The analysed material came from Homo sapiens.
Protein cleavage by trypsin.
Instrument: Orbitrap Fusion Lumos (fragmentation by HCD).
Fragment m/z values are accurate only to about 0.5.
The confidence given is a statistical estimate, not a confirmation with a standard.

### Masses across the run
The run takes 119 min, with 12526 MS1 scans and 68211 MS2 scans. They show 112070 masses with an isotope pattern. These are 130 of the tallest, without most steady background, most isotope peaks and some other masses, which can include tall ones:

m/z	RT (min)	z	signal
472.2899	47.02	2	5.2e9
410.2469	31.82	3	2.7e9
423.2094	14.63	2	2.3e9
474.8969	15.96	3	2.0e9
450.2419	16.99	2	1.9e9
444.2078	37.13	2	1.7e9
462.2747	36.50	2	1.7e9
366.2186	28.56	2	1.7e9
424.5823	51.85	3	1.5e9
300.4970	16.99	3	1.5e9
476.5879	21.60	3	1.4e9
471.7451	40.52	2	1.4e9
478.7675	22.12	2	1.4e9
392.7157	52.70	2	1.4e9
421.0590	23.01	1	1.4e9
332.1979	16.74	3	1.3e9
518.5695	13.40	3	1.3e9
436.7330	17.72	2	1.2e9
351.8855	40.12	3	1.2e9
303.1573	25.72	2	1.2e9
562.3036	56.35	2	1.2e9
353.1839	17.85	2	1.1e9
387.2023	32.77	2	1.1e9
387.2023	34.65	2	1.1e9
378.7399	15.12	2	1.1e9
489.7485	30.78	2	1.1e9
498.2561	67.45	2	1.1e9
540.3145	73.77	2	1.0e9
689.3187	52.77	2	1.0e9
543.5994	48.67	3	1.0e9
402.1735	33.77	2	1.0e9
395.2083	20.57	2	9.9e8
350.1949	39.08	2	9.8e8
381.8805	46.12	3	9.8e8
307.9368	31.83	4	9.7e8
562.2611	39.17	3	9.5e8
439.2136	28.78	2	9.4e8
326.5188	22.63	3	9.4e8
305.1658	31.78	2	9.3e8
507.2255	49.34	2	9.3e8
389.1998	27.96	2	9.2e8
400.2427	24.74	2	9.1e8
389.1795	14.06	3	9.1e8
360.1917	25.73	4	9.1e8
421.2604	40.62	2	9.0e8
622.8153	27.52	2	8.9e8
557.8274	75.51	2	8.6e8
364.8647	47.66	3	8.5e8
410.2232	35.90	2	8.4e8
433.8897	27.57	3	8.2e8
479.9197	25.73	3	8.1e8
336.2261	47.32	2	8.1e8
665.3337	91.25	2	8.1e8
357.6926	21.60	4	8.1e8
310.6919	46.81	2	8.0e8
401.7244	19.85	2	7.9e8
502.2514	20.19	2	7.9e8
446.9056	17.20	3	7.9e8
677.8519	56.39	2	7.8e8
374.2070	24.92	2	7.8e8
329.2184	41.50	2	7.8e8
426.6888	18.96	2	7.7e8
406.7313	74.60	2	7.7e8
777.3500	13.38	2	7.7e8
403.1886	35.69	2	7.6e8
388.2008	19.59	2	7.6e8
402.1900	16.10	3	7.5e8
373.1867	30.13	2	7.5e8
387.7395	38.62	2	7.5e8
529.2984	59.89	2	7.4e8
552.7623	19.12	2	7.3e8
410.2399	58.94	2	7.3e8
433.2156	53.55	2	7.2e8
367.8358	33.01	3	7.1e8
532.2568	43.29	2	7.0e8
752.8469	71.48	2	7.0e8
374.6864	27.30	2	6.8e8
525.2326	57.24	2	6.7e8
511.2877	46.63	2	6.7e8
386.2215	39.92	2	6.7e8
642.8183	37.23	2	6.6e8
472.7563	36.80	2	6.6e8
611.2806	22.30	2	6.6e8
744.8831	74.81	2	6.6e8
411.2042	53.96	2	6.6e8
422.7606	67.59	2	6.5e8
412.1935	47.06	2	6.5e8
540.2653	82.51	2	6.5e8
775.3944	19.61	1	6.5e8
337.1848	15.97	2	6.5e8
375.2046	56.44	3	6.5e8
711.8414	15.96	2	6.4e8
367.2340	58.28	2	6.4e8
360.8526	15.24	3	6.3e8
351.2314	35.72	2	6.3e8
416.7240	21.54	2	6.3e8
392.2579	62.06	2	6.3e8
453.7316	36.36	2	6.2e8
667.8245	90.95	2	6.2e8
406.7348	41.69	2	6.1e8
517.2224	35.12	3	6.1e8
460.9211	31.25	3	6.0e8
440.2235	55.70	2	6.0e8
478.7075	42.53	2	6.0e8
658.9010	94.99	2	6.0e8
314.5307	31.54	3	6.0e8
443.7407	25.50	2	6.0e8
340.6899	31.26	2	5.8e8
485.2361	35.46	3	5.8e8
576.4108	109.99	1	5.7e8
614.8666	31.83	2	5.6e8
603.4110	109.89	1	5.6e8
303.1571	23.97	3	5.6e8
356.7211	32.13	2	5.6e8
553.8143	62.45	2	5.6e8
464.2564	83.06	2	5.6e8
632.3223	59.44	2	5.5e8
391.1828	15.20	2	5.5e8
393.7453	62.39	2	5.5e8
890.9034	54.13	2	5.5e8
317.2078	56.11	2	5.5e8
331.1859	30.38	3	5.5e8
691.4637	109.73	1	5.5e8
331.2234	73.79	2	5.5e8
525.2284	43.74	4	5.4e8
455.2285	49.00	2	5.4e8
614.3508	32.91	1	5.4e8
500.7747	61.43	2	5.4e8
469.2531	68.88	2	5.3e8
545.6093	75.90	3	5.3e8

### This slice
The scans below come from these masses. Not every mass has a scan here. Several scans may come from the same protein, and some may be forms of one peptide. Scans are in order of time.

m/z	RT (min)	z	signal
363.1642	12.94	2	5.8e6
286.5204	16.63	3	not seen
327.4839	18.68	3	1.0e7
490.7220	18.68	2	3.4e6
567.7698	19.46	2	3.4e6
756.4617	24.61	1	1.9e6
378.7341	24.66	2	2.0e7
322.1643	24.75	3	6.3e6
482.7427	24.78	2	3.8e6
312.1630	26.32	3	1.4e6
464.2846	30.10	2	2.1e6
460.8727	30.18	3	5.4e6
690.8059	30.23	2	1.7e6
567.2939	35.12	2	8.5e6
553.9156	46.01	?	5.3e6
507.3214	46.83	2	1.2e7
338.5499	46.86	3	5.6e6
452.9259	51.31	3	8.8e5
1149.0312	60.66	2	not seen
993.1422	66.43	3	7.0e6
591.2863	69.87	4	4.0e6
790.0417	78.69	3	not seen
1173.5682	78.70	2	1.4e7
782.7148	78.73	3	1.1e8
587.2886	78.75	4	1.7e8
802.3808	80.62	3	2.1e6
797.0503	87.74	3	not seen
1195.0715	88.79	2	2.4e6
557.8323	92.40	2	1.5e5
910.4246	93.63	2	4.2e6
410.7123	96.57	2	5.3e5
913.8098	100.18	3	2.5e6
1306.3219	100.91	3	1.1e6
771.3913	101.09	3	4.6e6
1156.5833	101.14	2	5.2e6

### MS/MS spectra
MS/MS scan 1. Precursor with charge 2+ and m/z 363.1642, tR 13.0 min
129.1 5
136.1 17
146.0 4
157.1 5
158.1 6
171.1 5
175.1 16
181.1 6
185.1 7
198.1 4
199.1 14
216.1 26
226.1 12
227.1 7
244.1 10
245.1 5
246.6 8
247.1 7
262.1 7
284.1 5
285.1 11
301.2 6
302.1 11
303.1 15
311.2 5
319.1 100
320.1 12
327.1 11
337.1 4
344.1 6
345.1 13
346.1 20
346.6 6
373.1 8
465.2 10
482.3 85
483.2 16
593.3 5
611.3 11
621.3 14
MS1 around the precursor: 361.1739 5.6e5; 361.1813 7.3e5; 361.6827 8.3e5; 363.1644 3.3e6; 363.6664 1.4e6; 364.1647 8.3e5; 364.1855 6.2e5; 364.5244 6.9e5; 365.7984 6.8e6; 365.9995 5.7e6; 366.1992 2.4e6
Interpreted peaks:
175.1  y1
262.1  y2
319.1  y3
157.1  y1-H2O
158.1  y1-NH3
244.1  y2-H2O
301.2  y3-H2O
302.1  y3-NH3
Suggested sequence: YDGAGSR (prob. 0.85)
Source protein: Activating molecule in BECN1-regulated autophagy protein 1 (AMBRA1, Q9C0C7)

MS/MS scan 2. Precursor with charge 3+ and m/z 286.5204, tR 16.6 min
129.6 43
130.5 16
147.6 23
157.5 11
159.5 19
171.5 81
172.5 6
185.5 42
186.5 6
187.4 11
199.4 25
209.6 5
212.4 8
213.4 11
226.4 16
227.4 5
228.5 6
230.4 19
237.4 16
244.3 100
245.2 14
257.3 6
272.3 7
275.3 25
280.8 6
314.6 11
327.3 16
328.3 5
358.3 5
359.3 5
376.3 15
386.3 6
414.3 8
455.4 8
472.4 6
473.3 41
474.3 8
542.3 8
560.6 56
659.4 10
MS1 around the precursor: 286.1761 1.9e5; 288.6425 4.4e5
Interpreted peaks:
275.3  y2
376.3  y3
473.3  y4
237.4  y4^2+
560.6  y5
659.4  y6
199.4  b2
257.3  y2-H2O
358.3  y3-H2O
474.3  y4 isotope
Suggested sequence: VVVSPTKK (prob. 0.99)
Source protein: Nucleolin (NCL, P19338)

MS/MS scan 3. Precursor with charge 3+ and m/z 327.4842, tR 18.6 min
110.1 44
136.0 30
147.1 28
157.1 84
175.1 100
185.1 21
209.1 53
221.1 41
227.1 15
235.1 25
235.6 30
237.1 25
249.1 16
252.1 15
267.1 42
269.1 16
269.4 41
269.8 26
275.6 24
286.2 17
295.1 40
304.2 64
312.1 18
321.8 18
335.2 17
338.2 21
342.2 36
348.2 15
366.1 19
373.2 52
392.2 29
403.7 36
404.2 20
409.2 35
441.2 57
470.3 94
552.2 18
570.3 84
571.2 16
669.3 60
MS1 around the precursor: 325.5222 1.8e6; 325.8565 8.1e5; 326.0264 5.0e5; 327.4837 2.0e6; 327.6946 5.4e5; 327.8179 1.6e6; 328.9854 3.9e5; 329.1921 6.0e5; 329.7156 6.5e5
Interpreted peaks:
304.2  y2
441.2  y3
221.1  y3^2+
570.3  y4
669.3  y5
335.2  y5^2+
312.1  b2
552.2  y4-H2O
147.1  a1
175.1  y1 or b1
269.4  y6^3+ or b6^3+
403.7  y6^2+ or b6^2+
321.8  precursor-H2O^3+
110.1  imm H
571.2  y4 isotope
Suggested sequence: [Carbamyl]-MHVEHER (prob. 0.90)
Source protein: Scaffold attachment factor B1 (SAFB, Q15424)

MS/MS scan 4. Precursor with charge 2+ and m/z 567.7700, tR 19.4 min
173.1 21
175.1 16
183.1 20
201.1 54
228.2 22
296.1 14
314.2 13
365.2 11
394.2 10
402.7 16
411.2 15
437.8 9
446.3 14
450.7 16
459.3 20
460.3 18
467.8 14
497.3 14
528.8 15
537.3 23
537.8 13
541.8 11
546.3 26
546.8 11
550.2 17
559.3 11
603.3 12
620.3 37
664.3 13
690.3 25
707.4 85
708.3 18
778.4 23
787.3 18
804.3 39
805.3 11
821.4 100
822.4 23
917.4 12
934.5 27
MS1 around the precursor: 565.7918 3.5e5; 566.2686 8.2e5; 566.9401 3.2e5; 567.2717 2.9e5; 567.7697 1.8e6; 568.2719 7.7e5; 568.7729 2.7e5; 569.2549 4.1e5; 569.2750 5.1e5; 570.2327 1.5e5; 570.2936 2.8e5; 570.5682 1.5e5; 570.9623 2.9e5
Interpreted peaks:
175.1  y1
460.3  y3
620.3  y4
707.4  y5
821.4  y6
934.5  y7
467.8  y7^2+
201.1  b2
314.2  b3
603.3  y4-NH3
690.3  y5-NH3
804.3  y6-NH3
917.4  y7-NH3
183.1  b2-H2O
296.1  b3-H2O
497.3  b5-H2O
173.1  a2
411.2  b4-NH3 or y6^2+
708.3  y5 isotope
805.3  y6-NH3 isotope
822.4  y6 isotope
Suggested sequence: EALNSC[Carbamidomethyl]NK[Carbamyl]R (prob. 0.90)
Source protein: Nucleolin (NCL, P19338)

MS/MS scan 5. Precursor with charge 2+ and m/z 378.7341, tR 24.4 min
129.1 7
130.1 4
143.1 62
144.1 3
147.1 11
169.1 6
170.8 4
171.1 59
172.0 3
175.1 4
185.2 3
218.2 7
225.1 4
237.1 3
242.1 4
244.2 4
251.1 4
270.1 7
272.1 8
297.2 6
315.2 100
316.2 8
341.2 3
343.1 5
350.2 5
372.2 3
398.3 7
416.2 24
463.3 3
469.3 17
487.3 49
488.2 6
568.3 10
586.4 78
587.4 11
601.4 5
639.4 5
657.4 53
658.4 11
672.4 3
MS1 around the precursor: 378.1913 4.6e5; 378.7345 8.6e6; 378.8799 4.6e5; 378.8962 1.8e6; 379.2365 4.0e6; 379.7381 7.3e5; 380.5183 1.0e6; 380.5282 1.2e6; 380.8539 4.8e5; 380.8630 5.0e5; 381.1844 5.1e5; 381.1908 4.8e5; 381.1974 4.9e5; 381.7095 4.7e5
Interpreted peaks:
147.1  y1
218.2  y2
315.2  y3
416.2  y4
487.3  y5
244.2  y5^2+
586.4  y6
657.4  y7
171.1  b2
270.1  b3
341.2  b4
129.1  y1-H2O
297.2  y3-H2O
398.3  y4-H2O
469.3  y5-H2O
568.3  y6-H2O
639.4  y7-H2O
143.1  a2
242.1  a3
488.2  y5 isotope
587.4  y6 isotope
658.4  y7 isotope
Suggested sequence: VAVATPAK (prob. 0.99)
Source protein: Nucleolin (NCL, P19338)

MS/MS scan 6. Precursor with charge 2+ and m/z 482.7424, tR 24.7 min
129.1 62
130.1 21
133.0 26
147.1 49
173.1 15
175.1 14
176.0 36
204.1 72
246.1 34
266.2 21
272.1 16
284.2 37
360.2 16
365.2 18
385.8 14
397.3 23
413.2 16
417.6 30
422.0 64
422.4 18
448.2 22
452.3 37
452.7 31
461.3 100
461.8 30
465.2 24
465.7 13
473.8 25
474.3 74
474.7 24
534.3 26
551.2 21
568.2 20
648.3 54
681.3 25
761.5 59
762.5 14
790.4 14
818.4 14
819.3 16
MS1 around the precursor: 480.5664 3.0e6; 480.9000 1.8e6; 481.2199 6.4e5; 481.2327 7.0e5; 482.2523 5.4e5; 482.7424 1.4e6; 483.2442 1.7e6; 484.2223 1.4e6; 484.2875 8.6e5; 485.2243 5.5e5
Interpreted peaks:
147.1  y1
284.2  y2
397.3  y3
534.3  y4
648.3  y5
761.5  y6
204.1  b1
568.2  b4
681.3  b5
818.4  b6
129.1  y1-H2O
266.2  y2-H2O
413.2  b3-H2O
551.2  b4-NH3
176.0  a1
790.4  a6
473.8  precursor-H2O^2+
762.5  y6 isotope
Suggested sequence: [Carbamyl]-C[Carbamidomethyl]INHLHK (prob. 0.90)
Source protein: Scaffold attachment factor B1 (SAFB, Q15424)

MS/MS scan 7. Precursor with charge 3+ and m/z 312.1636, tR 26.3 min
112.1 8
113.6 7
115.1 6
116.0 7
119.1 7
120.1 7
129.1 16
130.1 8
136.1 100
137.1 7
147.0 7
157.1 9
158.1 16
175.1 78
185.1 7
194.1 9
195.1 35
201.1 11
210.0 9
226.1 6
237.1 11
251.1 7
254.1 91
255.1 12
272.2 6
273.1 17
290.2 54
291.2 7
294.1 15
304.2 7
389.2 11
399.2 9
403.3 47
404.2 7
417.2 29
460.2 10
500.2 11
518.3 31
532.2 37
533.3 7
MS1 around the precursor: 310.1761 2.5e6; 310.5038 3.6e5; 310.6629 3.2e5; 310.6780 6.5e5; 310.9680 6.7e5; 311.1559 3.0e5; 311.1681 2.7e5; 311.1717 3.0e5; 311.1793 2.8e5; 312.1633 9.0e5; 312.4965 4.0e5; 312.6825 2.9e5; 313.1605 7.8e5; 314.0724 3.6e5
Interpreted peaks:
175.1  y1
290.2  y2
403.3  y3
518.3  y4
254.1  b2
417.2  b3
532.2  b4
157.1  y1-H2O
158.1  y1-NH3
272.2  y2-H2O
273.1  y2-NH3
500.2  y4-H2O
237.1  b2-NH3
399.2  b3-H2O
129.1  a1
226.1  a2
389.2  a3
136.1  imm Y
404.2  y3 isotope
533.3  b4 isotope
Suggested sequence: RPYDLDR (prob. 0.99)
Source protein: Scaffold attachment factor B1 (SAFB, Q15424) (or a close relative)

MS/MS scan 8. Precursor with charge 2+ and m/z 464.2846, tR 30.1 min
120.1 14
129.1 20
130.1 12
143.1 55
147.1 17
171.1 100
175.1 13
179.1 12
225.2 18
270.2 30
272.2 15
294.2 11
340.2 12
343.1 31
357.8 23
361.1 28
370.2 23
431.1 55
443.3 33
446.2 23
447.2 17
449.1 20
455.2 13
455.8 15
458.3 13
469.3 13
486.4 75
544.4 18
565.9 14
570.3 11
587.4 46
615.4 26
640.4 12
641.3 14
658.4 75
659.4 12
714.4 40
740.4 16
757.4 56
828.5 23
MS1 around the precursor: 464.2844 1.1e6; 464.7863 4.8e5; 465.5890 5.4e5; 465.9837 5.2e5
Against scan 5, the neutral mass is about 171.10 Da heavier. The peaks in common include scan 5's b2, b3 and y1. Moved by the same mass: scan 5's y3 to 486.4 (y4 here), y4 to 587.4 (y5 here), y5 to 658.4 (y6 here), y6 to 757.4 (y7 here), y7 to 828.5 (y8 here).
Interpreted peaks:
147.1  y1
486.4  y4
587.4  y5
294.2  y5^2+
658.4  y6
757.4  y7
828.5  y8
171.1  b2
270.2  b3
129.1  y1-H2O
469.3  y4-NH3
570.3  y5-NH3
640.4  y6-H2O
641.3  y6-NH3
143.1  a2
455.2  precursor-H2O^2+
659.4  y6 isotope
Suggested sequence: VAVATPAK[Carbamyl]K (prob. 0.90)
Source protein: Nucleolin (NCL, P19338)

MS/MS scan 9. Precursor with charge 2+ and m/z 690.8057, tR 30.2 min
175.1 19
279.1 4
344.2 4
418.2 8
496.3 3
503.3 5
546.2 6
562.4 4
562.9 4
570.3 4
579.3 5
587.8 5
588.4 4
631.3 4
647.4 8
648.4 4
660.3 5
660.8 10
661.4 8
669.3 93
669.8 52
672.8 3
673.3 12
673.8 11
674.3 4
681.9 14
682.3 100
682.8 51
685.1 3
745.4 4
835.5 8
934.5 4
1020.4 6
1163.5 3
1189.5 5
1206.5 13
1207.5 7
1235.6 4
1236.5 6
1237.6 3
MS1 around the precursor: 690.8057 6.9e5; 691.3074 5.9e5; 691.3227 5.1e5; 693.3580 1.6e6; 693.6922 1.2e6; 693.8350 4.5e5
Interpreted peaks:
175.1  y1
418.2  y3
835.5  y6
587.8  y9^2+
344.2  b2
546.2  b4
1206.5  b9
1020.4  y8-NH3
1189.5  b9-NH3
681.9  precursor-H2O^2+
1207.5  b9 isotope
Suggested sequence: [Carbamyl]-YHSDFNRQDR (prob. 0.85)
Source protein: Scaffold attachment factor B1 (SAFB, Q15424)

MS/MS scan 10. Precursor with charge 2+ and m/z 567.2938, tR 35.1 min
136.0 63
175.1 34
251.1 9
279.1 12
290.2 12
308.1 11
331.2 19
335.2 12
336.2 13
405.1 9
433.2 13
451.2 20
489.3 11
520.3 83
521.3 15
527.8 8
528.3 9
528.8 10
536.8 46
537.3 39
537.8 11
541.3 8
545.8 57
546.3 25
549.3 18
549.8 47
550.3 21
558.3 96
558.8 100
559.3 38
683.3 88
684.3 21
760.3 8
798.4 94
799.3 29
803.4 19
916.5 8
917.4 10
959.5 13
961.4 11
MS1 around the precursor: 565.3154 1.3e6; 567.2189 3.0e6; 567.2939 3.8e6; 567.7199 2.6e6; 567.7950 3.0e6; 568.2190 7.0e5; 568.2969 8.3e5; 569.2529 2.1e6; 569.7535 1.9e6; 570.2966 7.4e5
Interpreted peaks: no assignments
Suggested sequence: none found

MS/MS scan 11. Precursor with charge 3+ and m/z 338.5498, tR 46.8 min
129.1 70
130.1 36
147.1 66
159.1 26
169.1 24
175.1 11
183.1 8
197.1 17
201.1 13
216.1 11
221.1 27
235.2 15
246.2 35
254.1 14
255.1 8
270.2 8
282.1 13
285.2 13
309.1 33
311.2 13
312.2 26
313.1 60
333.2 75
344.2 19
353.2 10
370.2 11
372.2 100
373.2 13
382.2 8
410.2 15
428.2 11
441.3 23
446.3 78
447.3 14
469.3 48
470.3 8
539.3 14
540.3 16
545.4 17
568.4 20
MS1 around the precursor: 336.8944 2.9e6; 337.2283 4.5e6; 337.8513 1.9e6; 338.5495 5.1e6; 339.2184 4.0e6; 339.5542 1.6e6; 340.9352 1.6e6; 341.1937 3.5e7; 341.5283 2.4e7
Interpreted peaks:
147.1  y1
246.2  y2
333.2  y3
446.3  y4
545.4  y5
216.1  b2
372.2  b4
469.3  b5
235.2  b5^2+
568.4  b6
129.1  y1-H2O
373.2  b4 isotope
447.3  y4 isotope
470.3  b5 isotope
Suggested sequence: SKGVPVISVK (prob. 0.99)
Source protein: Scaffold attachment factor B1 (SAFB, Q15424)

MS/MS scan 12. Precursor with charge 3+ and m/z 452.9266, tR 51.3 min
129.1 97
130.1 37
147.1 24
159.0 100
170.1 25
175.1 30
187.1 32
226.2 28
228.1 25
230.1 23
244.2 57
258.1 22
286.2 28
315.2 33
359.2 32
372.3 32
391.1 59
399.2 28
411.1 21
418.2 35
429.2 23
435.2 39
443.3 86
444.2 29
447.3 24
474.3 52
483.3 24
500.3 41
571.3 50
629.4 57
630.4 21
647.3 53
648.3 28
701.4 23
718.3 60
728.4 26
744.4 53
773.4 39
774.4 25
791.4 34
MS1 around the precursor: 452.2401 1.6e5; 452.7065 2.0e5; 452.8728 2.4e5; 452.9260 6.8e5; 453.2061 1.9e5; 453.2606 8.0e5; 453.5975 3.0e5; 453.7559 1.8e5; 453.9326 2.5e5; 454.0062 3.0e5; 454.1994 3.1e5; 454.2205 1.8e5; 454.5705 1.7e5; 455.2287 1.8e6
Interpreted peaks:
147.1  y1
244.2  y2
372.3  y3
443.3  y4
629.4  y5
315.2  y5^2+
744.4  y6
429.2  y7^2+
399.2  b4
500.3  b5
728.4  b7
129.1  y1-H2O
226.2  y2-H2O
483.3  b5-NH3
447.3  precursor-H2O^3+
159.0  imm W
444.2  y4 isotope
630.4  y5 isotope
Suggested sequence: GNKVTLDWAKPK (prob. 0.99)
Source protein: Nucleolin (NCL, P19338)

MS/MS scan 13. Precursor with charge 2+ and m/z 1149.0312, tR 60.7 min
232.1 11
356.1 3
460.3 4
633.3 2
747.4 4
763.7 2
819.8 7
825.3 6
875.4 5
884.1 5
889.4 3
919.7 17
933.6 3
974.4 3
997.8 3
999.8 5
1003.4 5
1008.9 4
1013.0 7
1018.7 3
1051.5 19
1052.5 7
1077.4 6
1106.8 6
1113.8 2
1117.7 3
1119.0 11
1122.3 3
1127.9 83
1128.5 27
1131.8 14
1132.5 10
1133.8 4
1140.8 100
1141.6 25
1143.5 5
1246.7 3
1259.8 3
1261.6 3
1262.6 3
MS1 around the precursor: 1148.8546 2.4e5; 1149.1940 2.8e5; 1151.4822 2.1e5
Interpreted peaks:
232.1  y2
747.4  y7
875.4  y8
1003.4  y9
1132.5  y10
1261.6  y11
884.1  y15^2+
889.4  b8
919.7  y16^2+ or b16^2+
Suggested sequence: [Carbamyl]-TEADAEKTFEEKQGTEIDGR (prob. 0.80)
Source protein: Nucleolin (NCL, P19338), if the peptide is right

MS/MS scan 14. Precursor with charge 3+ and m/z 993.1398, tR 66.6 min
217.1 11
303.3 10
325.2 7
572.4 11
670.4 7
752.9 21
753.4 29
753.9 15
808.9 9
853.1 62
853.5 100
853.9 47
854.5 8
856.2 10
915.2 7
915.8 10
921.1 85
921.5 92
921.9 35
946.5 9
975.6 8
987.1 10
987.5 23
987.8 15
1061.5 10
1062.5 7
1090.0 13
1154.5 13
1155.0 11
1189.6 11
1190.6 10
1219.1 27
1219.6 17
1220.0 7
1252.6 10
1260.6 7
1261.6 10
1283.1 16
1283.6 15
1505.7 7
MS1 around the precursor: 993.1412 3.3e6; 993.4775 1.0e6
Interpreted peaks:
303.3  y2
572.4  y5
946.5  y9
1061.5  y10
1261.6  y12
1505.7  y14
753.4  y14^2+
1090.0  y20^2+
1155.0  y21^2+
1219.1  y22^2+
1283.1  y23^2+
856.2  y23^3+
921.5  y25^3+
217.1  b2
670.4  b6
915.2  y25-H2O^3+
987.5  precursor-H2O^3+
1062.5  y10 isotope
Suggested sequence: SEPVKEESSELEQPFAQ[Deamidated]DTSSVGPDRK (prob. 0.65); alternatively SEPVKEESSELEQ[Deamidated]PFAQDTSSVGPDRK (prob. 0.15)
Localization is not certain.
Source protein: Scaffold attachment factor B1 (SAFB, Q15424) (or a close relative), if the peptide is right

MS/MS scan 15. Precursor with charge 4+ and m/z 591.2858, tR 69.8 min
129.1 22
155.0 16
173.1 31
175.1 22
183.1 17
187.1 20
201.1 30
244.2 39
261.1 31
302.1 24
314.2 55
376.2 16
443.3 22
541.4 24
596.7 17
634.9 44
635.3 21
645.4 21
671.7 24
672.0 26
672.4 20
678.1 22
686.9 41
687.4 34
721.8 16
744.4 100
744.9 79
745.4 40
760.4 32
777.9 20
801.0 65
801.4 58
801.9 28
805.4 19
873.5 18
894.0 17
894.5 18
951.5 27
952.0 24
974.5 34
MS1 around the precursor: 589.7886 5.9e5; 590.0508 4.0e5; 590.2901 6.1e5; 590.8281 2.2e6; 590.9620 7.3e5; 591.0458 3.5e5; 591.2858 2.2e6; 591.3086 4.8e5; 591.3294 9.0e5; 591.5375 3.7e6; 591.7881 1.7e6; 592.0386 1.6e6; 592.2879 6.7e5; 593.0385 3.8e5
Interpreted peaks:
244.2  y2
443.3  y4
645.4  y5
760.4  y6
873.5  y7
974.5  y8
686.9  y12^2+
744.4  y13^2+
801.0  y14^2+
894.5  y16^2+
596.7  y16^3+
634.9  y17^3+
201.1  b2
129.1  y1-H2O
183.1  b2-H2O
314.2  b3-H2O
173.1  a2
678.1  y12-H2O^2+ or y18^3+
951.5  y17^2+ or b17-H2O^2+
Suggested sequence: EAMEDGEIDGNKVTLDW[Oxidation]AKPK (prob. 0.75)
Source protein: Nucleolin (NCL, P19338), if the peptide is right

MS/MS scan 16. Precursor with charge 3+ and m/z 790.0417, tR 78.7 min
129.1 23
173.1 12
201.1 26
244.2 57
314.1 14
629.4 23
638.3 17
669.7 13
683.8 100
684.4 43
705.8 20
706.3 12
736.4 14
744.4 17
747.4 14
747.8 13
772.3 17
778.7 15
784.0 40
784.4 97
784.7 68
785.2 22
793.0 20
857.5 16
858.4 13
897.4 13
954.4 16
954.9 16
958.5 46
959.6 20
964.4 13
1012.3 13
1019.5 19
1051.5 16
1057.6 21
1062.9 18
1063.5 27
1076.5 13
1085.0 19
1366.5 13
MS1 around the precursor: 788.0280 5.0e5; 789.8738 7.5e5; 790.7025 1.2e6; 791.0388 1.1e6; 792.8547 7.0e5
Relative to scan 12, this peptide measures about 1011.35 Da heavier. Recurring here: that scan's y2, y5 and y6.
Interpreted peaks:
244.2  y2
629.4  y5
744.4  y6
857.5  y7
958.5  y8
1057.6  y9
736.4  y13^2+
793.0  y14^2+
1019.5  y18^2+
1085.0  y19^2+
201.1  b2
897.4  b8
1012.3  b9
705.8  b13^2+
1063.5  b19^2+
129.1  y1-H2O
314.1  b3-H2O
1051.5  b10-H2O
173.1  a2
747.4  b14-H2O^2+ or y20^3+
954.4  y17^2+ or b17-H2O^2+
784.0  precursor-H2O^3+
959.6  y8 isotope
Suggested sequence: EAMEDGEIDGNKVTLDWAKPK with a sodium ion in place of a proton (+21.982 Da) (unlocalised) (prob. 0.90)
Source protein: Nucleolin (NCL, P19338)

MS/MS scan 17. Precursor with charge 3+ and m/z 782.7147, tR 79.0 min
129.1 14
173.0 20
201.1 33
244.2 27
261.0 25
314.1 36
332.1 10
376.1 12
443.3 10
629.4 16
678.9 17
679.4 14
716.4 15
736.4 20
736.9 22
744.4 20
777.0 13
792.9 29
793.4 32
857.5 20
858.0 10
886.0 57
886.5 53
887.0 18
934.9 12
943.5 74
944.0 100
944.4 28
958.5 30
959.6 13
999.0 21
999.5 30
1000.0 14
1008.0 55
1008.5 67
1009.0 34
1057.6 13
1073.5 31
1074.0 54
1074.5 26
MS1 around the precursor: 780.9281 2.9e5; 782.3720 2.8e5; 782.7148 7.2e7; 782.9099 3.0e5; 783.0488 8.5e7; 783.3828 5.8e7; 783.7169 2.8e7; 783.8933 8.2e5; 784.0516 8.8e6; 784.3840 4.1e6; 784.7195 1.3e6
Relative to scan 16, this peptide measures about 21.98 Da lighter. Recurring here: scan 16's b2, y2, y5, y6, y7, y8, y9 and y14^2+. Moved by the same mass, divided by the ion's charge: that scan's y18^2+ to 1008.5, y19^2+ to 1074.0.
Interpreted peaks:
244.2  y2
443.3  y4
629.4  y5
744.4  y6
857.5  y7
958.5  y8
1057.6  y9
678.9  y12^2+
793.4  y14^2+
886.0  y16^2+
944.0  y17^2+
1008.5  y18^2+
1074.0  y19^2+
716.4  y19^3+
201.1  b2
332.1  b3
129.1  y1-H2O
999.0  y18-H2O^2+
314.1  b3-H2O
173.0  a2
736.4  y13^2+ or b14-H2O^2+
934.9  y17-NH3^2+ or y17-H2O^2+
777.0  precursor-H2O^3+
959.6  y8 isotope
Suggested sequence: EAMEDGEIDGNKVTLDWAKPK (prob. 0.99)
Source protein: Nucleolin (NCL, P19338)

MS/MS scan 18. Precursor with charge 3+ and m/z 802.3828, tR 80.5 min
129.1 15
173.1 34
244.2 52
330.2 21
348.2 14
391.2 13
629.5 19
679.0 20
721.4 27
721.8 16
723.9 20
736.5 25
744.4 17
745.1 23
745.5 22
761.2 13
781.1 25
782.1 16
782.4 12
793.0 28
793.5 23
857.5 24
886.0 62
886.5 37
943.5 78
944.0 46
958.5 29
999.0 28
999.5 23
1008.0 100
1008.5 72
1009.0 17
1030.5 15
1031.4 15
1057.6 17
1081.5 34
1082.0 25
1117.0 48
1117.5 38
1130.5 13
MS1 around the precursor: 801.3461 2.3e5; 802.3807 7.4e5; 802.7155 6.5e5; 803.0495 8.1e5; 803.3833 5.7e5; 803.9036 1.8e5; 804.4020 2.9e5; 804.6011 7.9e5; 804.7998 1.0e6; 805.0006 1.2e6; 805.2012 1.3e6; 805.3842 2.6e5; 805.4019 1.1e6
Relative to scan 17, the neutral mass is about 59.00 Da heavier. The peaks in common include scan 17's y7, y8, y9, y12^2+, y14^2+, y16^2+, y17^2+ and y18^2+. Shifted by that mass: that scan's b3 to 391.2.
Interpreted peaks:
244.2  y2
629.5  y5
744.4  y6
857.5  y7
958.5  y8
1057.6  y9
679.0  y12^2+
736.5  y13^2+
793.0  y14^2+
886.0  y16^2+
943.5  y17^2+
1008.0  y18^2+
1117.0  y20^2+
745.1  y20^3+
173.1  b1
391.2  b3
1130.5  b20^2+
129.1  y1-H2O
999.0  y18-H2O^2+
1031.4  b9-H2O
721.4  y19^3+ or b19^3+
1081.5  y19^2+ or b19^2+
Suggested sequence: [Carbamyl]-EAM[Oxidation]EDGEIDGNKVTLDWAKPK (prob. 0.85)
Source protein: Nucleolin (NCL, P19338)

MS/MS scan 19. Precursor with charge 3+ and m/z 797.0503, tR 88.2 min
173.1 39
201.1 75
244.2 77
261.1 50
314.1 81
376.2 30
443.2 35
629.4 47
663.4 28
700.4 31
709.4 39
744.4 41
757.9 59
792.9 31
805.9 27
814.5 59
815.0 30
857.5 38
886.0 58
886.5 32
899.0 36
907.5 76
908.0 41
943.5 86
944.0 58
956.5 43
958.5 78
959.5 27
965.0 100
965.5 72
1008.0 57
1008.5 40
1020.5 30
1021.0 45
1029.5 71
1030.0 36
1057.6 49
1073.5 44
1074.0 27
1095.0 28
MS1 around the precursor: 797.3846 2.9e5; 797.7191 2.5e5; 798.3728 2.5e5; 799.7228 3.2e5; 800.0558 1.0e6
Relative to scan 18, the neutral mass is about 16.00 Da lighter. Recurring here: that scan's y2, y5, y6, y7, y8 and y9.
Interpreted peaks:
244.2  y2
443.2  y4
629.4  y5
744.4  y6
857.5  y7
958.5  y8
1057.6  y9
700.4  y12^2+
757.9  y13^2+
814.5  y14^2+
907.5  y16^2+
965.0  y17^2+
1029.5  y18^2+
1095.0  y19^2+
201.1  b2
1073.5  b19^2+
1020.5  y18-H2O^2+
314.1  b3-H2O
173.1  a2
805.9  y14-NH3^2+ or y14-H2O^2+
959.5  y8 isotope
Suggested sequence: EAMEDGEIDGNK[Carbamyl]VTLDWAKPK (prob. 0.85)
Source protein: Nucleolin (NCL, P19338)

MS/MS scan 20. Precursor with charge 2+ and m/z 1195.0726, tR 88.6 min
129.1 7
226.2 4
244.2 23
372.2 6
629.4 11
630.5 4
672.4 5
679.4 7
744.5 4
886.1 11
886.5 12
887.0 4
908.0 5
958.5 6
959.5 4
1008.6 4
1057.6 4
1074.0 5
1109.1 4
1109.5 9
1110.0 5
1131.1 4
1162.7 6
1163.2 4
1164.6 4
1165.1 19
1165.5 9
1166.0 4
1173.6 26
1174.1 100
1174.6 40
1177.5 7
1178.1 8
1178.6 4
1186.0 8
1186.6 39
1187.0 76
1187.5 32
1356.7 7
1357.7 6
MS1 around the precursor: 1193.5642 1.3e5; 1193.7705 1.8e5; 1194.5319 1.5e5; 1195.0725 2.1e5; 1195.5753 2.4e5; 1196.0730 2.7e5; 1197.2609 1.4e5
Interpreted peaks: no assignments
Suggested sequence: no confident match

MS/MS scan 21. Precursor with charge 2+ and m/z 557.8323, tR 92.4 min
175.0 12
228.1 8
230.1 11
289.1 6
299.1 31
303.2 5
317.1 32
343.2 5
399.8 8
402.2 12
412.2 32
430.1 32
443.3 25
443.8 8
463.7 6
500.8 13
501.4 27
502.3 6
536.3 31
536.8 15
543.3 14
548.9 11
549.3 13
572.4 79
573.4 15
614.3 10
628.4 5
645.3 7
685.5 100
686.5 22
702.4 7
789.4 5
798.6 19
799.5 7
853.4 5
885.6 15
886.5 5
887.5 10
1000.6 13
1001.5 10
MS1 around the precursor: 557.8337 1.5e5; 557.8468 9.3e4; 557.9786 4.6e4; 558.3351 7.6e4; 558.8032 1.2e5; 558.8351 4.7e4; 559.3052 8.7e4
Interpreted peaks:
175.0  y1
303.2  y2
501.4  y4
572.4  y5
685.5  y6
343.2  y6^2+
798.6  y7
399.8  y7^2+
885.6  y8
443.3  y8^2+
1000.6  y9
500.8  y9^2+
230.1  b2
317.1  b3
430.1  b4
543.3  b5
614.3  b6
299.1  b3-H2O
412.2  b4-H2O
289.1  a3
402.2  y3 or a4
548.9  precursor-H2O^2+
502.3  y4 isotope
573.4  y5 isotope
686.5  y6 isotope
799.5  y7 isotope
886.5  y8 isotope
1001.5  y9 isotope
Suggested sequence: [Carbamyl]-ADSLLAVVKR (prob. 0.90)
Source protein: Scaffold attachment factor B1 (SAFB, Q15424) (or a close relative)

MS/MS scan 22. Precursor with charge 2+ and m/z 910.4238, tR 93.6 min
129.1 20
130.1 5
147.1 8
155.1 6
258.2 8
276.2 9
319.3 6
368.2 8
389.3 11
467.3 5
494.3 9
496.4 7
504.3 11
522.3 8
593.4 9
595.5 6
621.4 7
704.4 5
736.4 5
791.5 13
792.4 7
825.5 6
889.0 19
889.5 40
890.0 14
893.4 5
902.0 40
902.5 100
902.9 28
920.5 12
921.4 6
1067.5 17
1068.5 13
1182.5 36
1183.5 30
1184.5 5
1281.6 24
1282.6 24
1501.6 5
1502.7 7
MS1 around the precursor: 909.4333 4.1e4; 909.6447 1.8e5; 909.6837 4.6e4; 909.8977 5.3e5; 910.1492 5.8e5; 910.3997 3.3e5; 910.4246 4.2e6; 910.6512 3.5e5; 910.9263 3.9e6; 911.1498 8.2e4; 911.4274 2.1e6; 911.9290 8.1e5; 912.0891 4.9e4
Interpreted peaks:
147.1  y1
276.2  y2
389.3  y3
504.3  y4
704.4  y6
791.5  y7
920.5  y8
1067.5  y9
1182.5  y10
1281.6  y11
1501.6  y13
319.3  b2
129.1  y1-H2O
258.2  y2-H2O
522.3  b4-NH3
621.4  b5-NH3
736.4  b6-NH3
792.4  y7 isotope
921.4  y8 isotope
1068.5  y9 isotope
1183.5  y10 isotope
Suggested sequence: K[Carbamyl]FGYVDFESAEDLEK (prob. 0.50); alternatively [Carbamyl]-KFGYVDFESAEDLEK (prob. 0.40)
Localization is not certain.
Source protein: Nucleolin (NCL, P19338)

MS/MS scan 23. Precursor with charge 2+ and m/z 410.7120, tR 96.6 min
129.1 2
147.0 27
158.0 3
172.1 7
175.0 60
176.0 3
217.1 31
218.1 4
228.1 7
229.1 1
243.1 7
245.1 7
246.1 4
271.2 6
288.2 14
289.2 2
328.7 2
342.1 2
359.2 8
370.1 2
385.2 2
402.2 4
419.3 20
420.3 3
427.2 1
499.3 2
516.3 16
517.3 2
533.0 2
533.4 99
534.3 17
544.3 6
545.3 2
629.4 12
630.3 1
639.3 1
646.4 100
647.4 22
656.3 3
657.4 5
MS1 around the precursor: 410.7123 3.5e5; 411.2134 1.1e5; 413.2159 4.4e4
Interpreted peaks:
147.0  y1
533.4  y5
288.2  b2
516.3  b4
271.2  b2-NH3
499.3  b4-NH3
656.3  b6-H2O
657.4  b6-NH3
646.4  a6
517.3  b4 isotope
534.3  y5 isotope
Suggested sequence: TWLDSAK (prob. 0.80); alternatively SSTEQIR (prob. 0.15)
More than one sequence is compatible with the scan.

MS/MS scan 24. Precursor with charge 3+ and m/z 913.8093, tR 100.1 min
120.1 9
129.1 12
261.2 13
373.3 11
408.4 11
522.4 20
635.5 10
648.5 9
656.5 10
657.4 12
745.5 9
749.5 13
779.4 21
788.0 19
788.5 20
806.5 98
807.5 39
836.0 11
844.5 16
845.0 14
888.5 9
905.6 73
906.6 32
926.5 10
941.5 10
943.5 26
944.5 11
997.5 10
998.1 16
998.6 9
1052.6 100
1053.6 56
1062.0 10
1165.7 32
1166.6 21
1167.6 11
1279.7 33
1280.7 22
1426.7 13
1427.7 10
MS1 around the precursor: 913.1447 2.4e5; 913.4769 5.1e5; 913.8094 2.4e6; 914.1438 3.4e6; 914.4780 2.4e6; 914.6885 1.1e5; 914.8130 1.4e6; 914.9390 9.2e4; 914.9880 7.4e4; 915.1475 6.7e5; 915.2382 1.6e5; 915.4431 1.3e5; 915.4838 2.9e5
Interpreted peaks:
261.2  y2
408.4  y3
522.4  y4
635.5  y5
749.5  y6
806.5  y7
905.6  y8
1052.6  y9
1165.7  y10
1279.7  y11
1426.7  y12
656.5  b5
943.5  b8
657.4  b12^2+
788.0  b14^2+
844.5  b15^2+
129.1  y1-H2O
888.5  y8-NH3
926.5  b8-NH3
648.5  b12-H2O^2+
120.1  imm F
807.5  y7 isotope
906.6  y8 isotope
944.5  b8 isotope
1053.6  y9 isotope
1280.7  y11 isotope
1427.7  y12 isotope
Suggested sequence: [Carbamyl]-KQKVEGTEPTTAFNLFVGNLNFNK (prob. 0.40); alternatively KQK[Carbamyl]VEGTEPTTAFNLFVGNLNFNK (prob. 0.40); alternatively K[Carbamyl]QKVEGTEPTTAFNLFVGNLNFNK (prob. 0.05)
Localization is not certain.
Source protein: Nucleolin (NCL, P19338)

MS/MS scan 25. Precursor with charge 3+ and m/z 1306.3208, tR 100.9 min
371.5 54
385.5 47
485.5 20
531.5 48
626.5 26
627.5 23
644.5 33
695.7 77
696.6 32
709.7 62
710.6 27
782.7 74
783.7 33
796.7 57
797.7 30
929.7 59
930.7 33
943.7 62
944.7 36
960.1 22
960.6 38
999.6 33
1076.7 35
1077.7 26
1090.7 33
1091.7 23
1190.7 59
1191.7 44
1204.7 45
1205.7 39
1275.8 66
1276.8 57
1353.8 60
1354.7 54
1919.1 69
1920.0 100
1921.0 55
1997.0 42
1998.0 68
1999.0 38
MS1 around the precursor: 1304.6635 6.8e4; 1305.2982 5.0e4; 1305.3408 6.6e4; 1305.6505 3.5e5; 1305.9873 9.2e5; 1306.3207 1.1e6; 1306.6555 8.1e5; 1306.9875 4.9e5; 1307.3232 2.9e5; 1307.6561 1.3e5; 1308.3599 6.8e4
Interpreted peaks: no assignments
Suggested sequence: not identified

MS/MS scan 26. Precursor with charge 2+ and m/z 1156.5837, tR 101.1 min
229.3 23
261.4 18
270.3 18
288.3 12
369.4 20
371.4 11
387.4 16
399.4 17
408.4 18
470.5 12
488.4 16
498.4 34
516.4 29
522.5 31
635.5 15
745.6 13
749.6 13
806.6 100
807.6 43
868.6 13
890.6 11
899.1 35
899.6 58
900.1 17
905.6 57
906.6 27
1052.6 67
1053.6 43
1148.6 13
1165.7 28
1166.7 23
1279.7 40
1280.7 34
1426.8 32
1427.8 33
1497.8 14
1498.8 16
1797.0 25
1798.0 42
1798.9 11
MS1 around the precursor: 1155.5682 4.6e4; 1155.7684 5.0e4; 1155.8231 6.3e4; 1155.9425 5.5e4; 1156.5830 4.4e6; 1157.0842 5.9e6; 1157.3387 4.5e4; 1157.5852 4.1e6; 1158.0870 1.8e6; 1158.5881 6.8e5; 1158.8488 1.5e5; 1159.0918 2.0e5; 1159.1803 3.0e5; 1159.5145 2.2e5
Interpreted peaks:
261.4  y2
408.4  y3
522.5  y4
635.5  y5
749.6  y6
806.6  y7
905.6  y8
1052.6  y9
1165.7  y10
1279.7  y11
1426.8  y12
1497.8  y13
1797.0  y16
899.1  y16^2+
229.3  b2
387.4  b4
516.4  b5
369.4  b4-H2O
498.4  b5-H2O
868.6  b9-H2O
488.4  a5
807.6  y7 isotope
906.6  y8 isotope
1053.6  y9 isotope
1166.7  y10 isotope
1280.7  y11 isotope
1427.8  y12 isotope
1498.8  y13 isotope
Suggested sequence: VEGTEPTTAFNLFVGNLNFNK (prob. 0.99)
Source protein: Nucleolin (NCL, P19338)

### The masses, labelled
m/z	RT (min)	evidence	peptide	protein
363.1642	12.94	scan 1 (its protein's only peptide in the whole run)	YDGAGSR	AMBRA1 (rests on one peptide)
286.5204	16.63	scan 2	VVVSPTKK	NCL
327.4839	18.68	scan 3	[Carbamyl]-MHVEHER	SAFB
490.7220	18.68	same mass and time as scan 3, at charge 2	[Carbamyl]-MHVEHER	SAFB
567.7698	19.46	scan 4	EALNSC[Carbamidomethyl]NK[Carbamyl]R	NCL
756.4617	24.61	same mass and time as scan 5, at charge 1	VAVATPAK	NCL
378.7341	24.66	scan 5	VAVATPAK	NCL
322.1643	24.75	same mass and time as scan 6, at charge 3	[Carbamyl]-C[Carbamidomethyl]INHLHK	SAFB
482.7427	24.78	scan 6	[Carbamyl]-C[Carbamidomethyl]INHLHK	SAFB
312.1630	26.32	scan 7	RPYDLDR	SAFB (or a close relative)
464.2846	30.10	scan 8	VAVATPAK[Carbamyl]K	NCL
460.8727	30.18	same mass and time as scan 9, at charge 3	[Carbamyl]-YHSDFNRQDR	SAFB
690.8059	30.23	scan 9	[Carbamyl]-YHSDFNRQDR	SAFB
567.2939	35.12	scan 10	no label	-
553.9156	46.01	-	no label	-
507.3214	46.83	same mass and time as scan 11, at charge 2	SKGVPVISVK	SAFB
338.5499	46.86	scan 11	SKGVPVISVK	SAFB
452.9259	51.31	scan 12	GNKVTLDWAKPK	NCL
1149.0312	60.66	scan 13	[Carbamyl]-TEADAEKTFEEKQGTEIDGR (uncertain)	NCL, if the peptide is right
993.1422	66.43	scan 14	SEPVKEESSELEQPFAQ[Deamidated]DTSSVGPDRK (uncertain)	SAFB (or a close relative), if the peptide is right
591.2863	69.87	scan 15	EAMEDGEIDGNKVTLDW[Oxidation]AKPK (uncertain)	NCL, if the peptide is right
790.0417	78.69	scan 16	EAMEDGEIDGNKVTLDWAKPK + a sodium ion in place of a proton (+21.982 Da) (site open)	NCL
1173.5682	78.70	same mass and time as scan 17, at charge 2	EAMEDGEIDGNKVTLDWAKPK	NCL
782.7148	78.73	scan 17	EAMEDGEIDGNKVTLDWAKPK	NCL
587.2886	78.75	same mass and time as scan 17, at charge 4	EAMEDGEIDGNKVTLDWAKPK	NCL
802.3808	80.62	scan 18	[Carbamyl]-EAM[Oxidation]EDGEIDGNKVTLDWAKPK	NCL
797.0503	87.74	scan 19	EAMEDGEIDGNK[Carbamyl]VTLDWAKPK	NCL
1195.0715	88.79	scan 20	no label	-
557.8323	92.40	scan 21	[Carbamyl]-ADSLLAVVKR	SAFB (or a close relative)
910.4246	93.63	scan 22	K[Carbamyl]FGYVDFESAEDLEK (site uncertain)	NCL
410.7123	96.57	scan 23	TWLDSAK (uncertain)	-
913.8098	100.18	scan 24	[Carbamyl]-KQKVEGTEPTTAFNLFVGNLNFNK (site uncertain)	NCL
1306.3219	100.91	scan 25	no label	-
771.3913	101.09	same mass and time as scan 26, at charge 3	VEGTEPTTAFNLFVGNLNFNK	NCL
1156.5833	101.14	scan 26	VEGTEPTTAFNLFVGNLNFNK	NCL

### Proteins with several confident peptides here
- Scans 2, 4, 5, 8, 12, 16, 17, 18, 19, 22, 24 and 26: 9 peptides of Nucleolin (NCL, P19338). These scans cover residues 64-80, 295-318, 348-362, 538-546 and 628-648 of its 710 residues. Scans 13 and 15 may belong here too.
- Scans 3, 6, 7, 9, 11 and 21: 6 peptides of Scaffold attachment factor B1 (SAFB, Q15424). These scans cover residues 286-295, 463-469, 569-578, 674-680, 712-718 and 736-745 of its 915 residues. 2 of the peptides could also come from a close relative. Scan 14 may belong here too.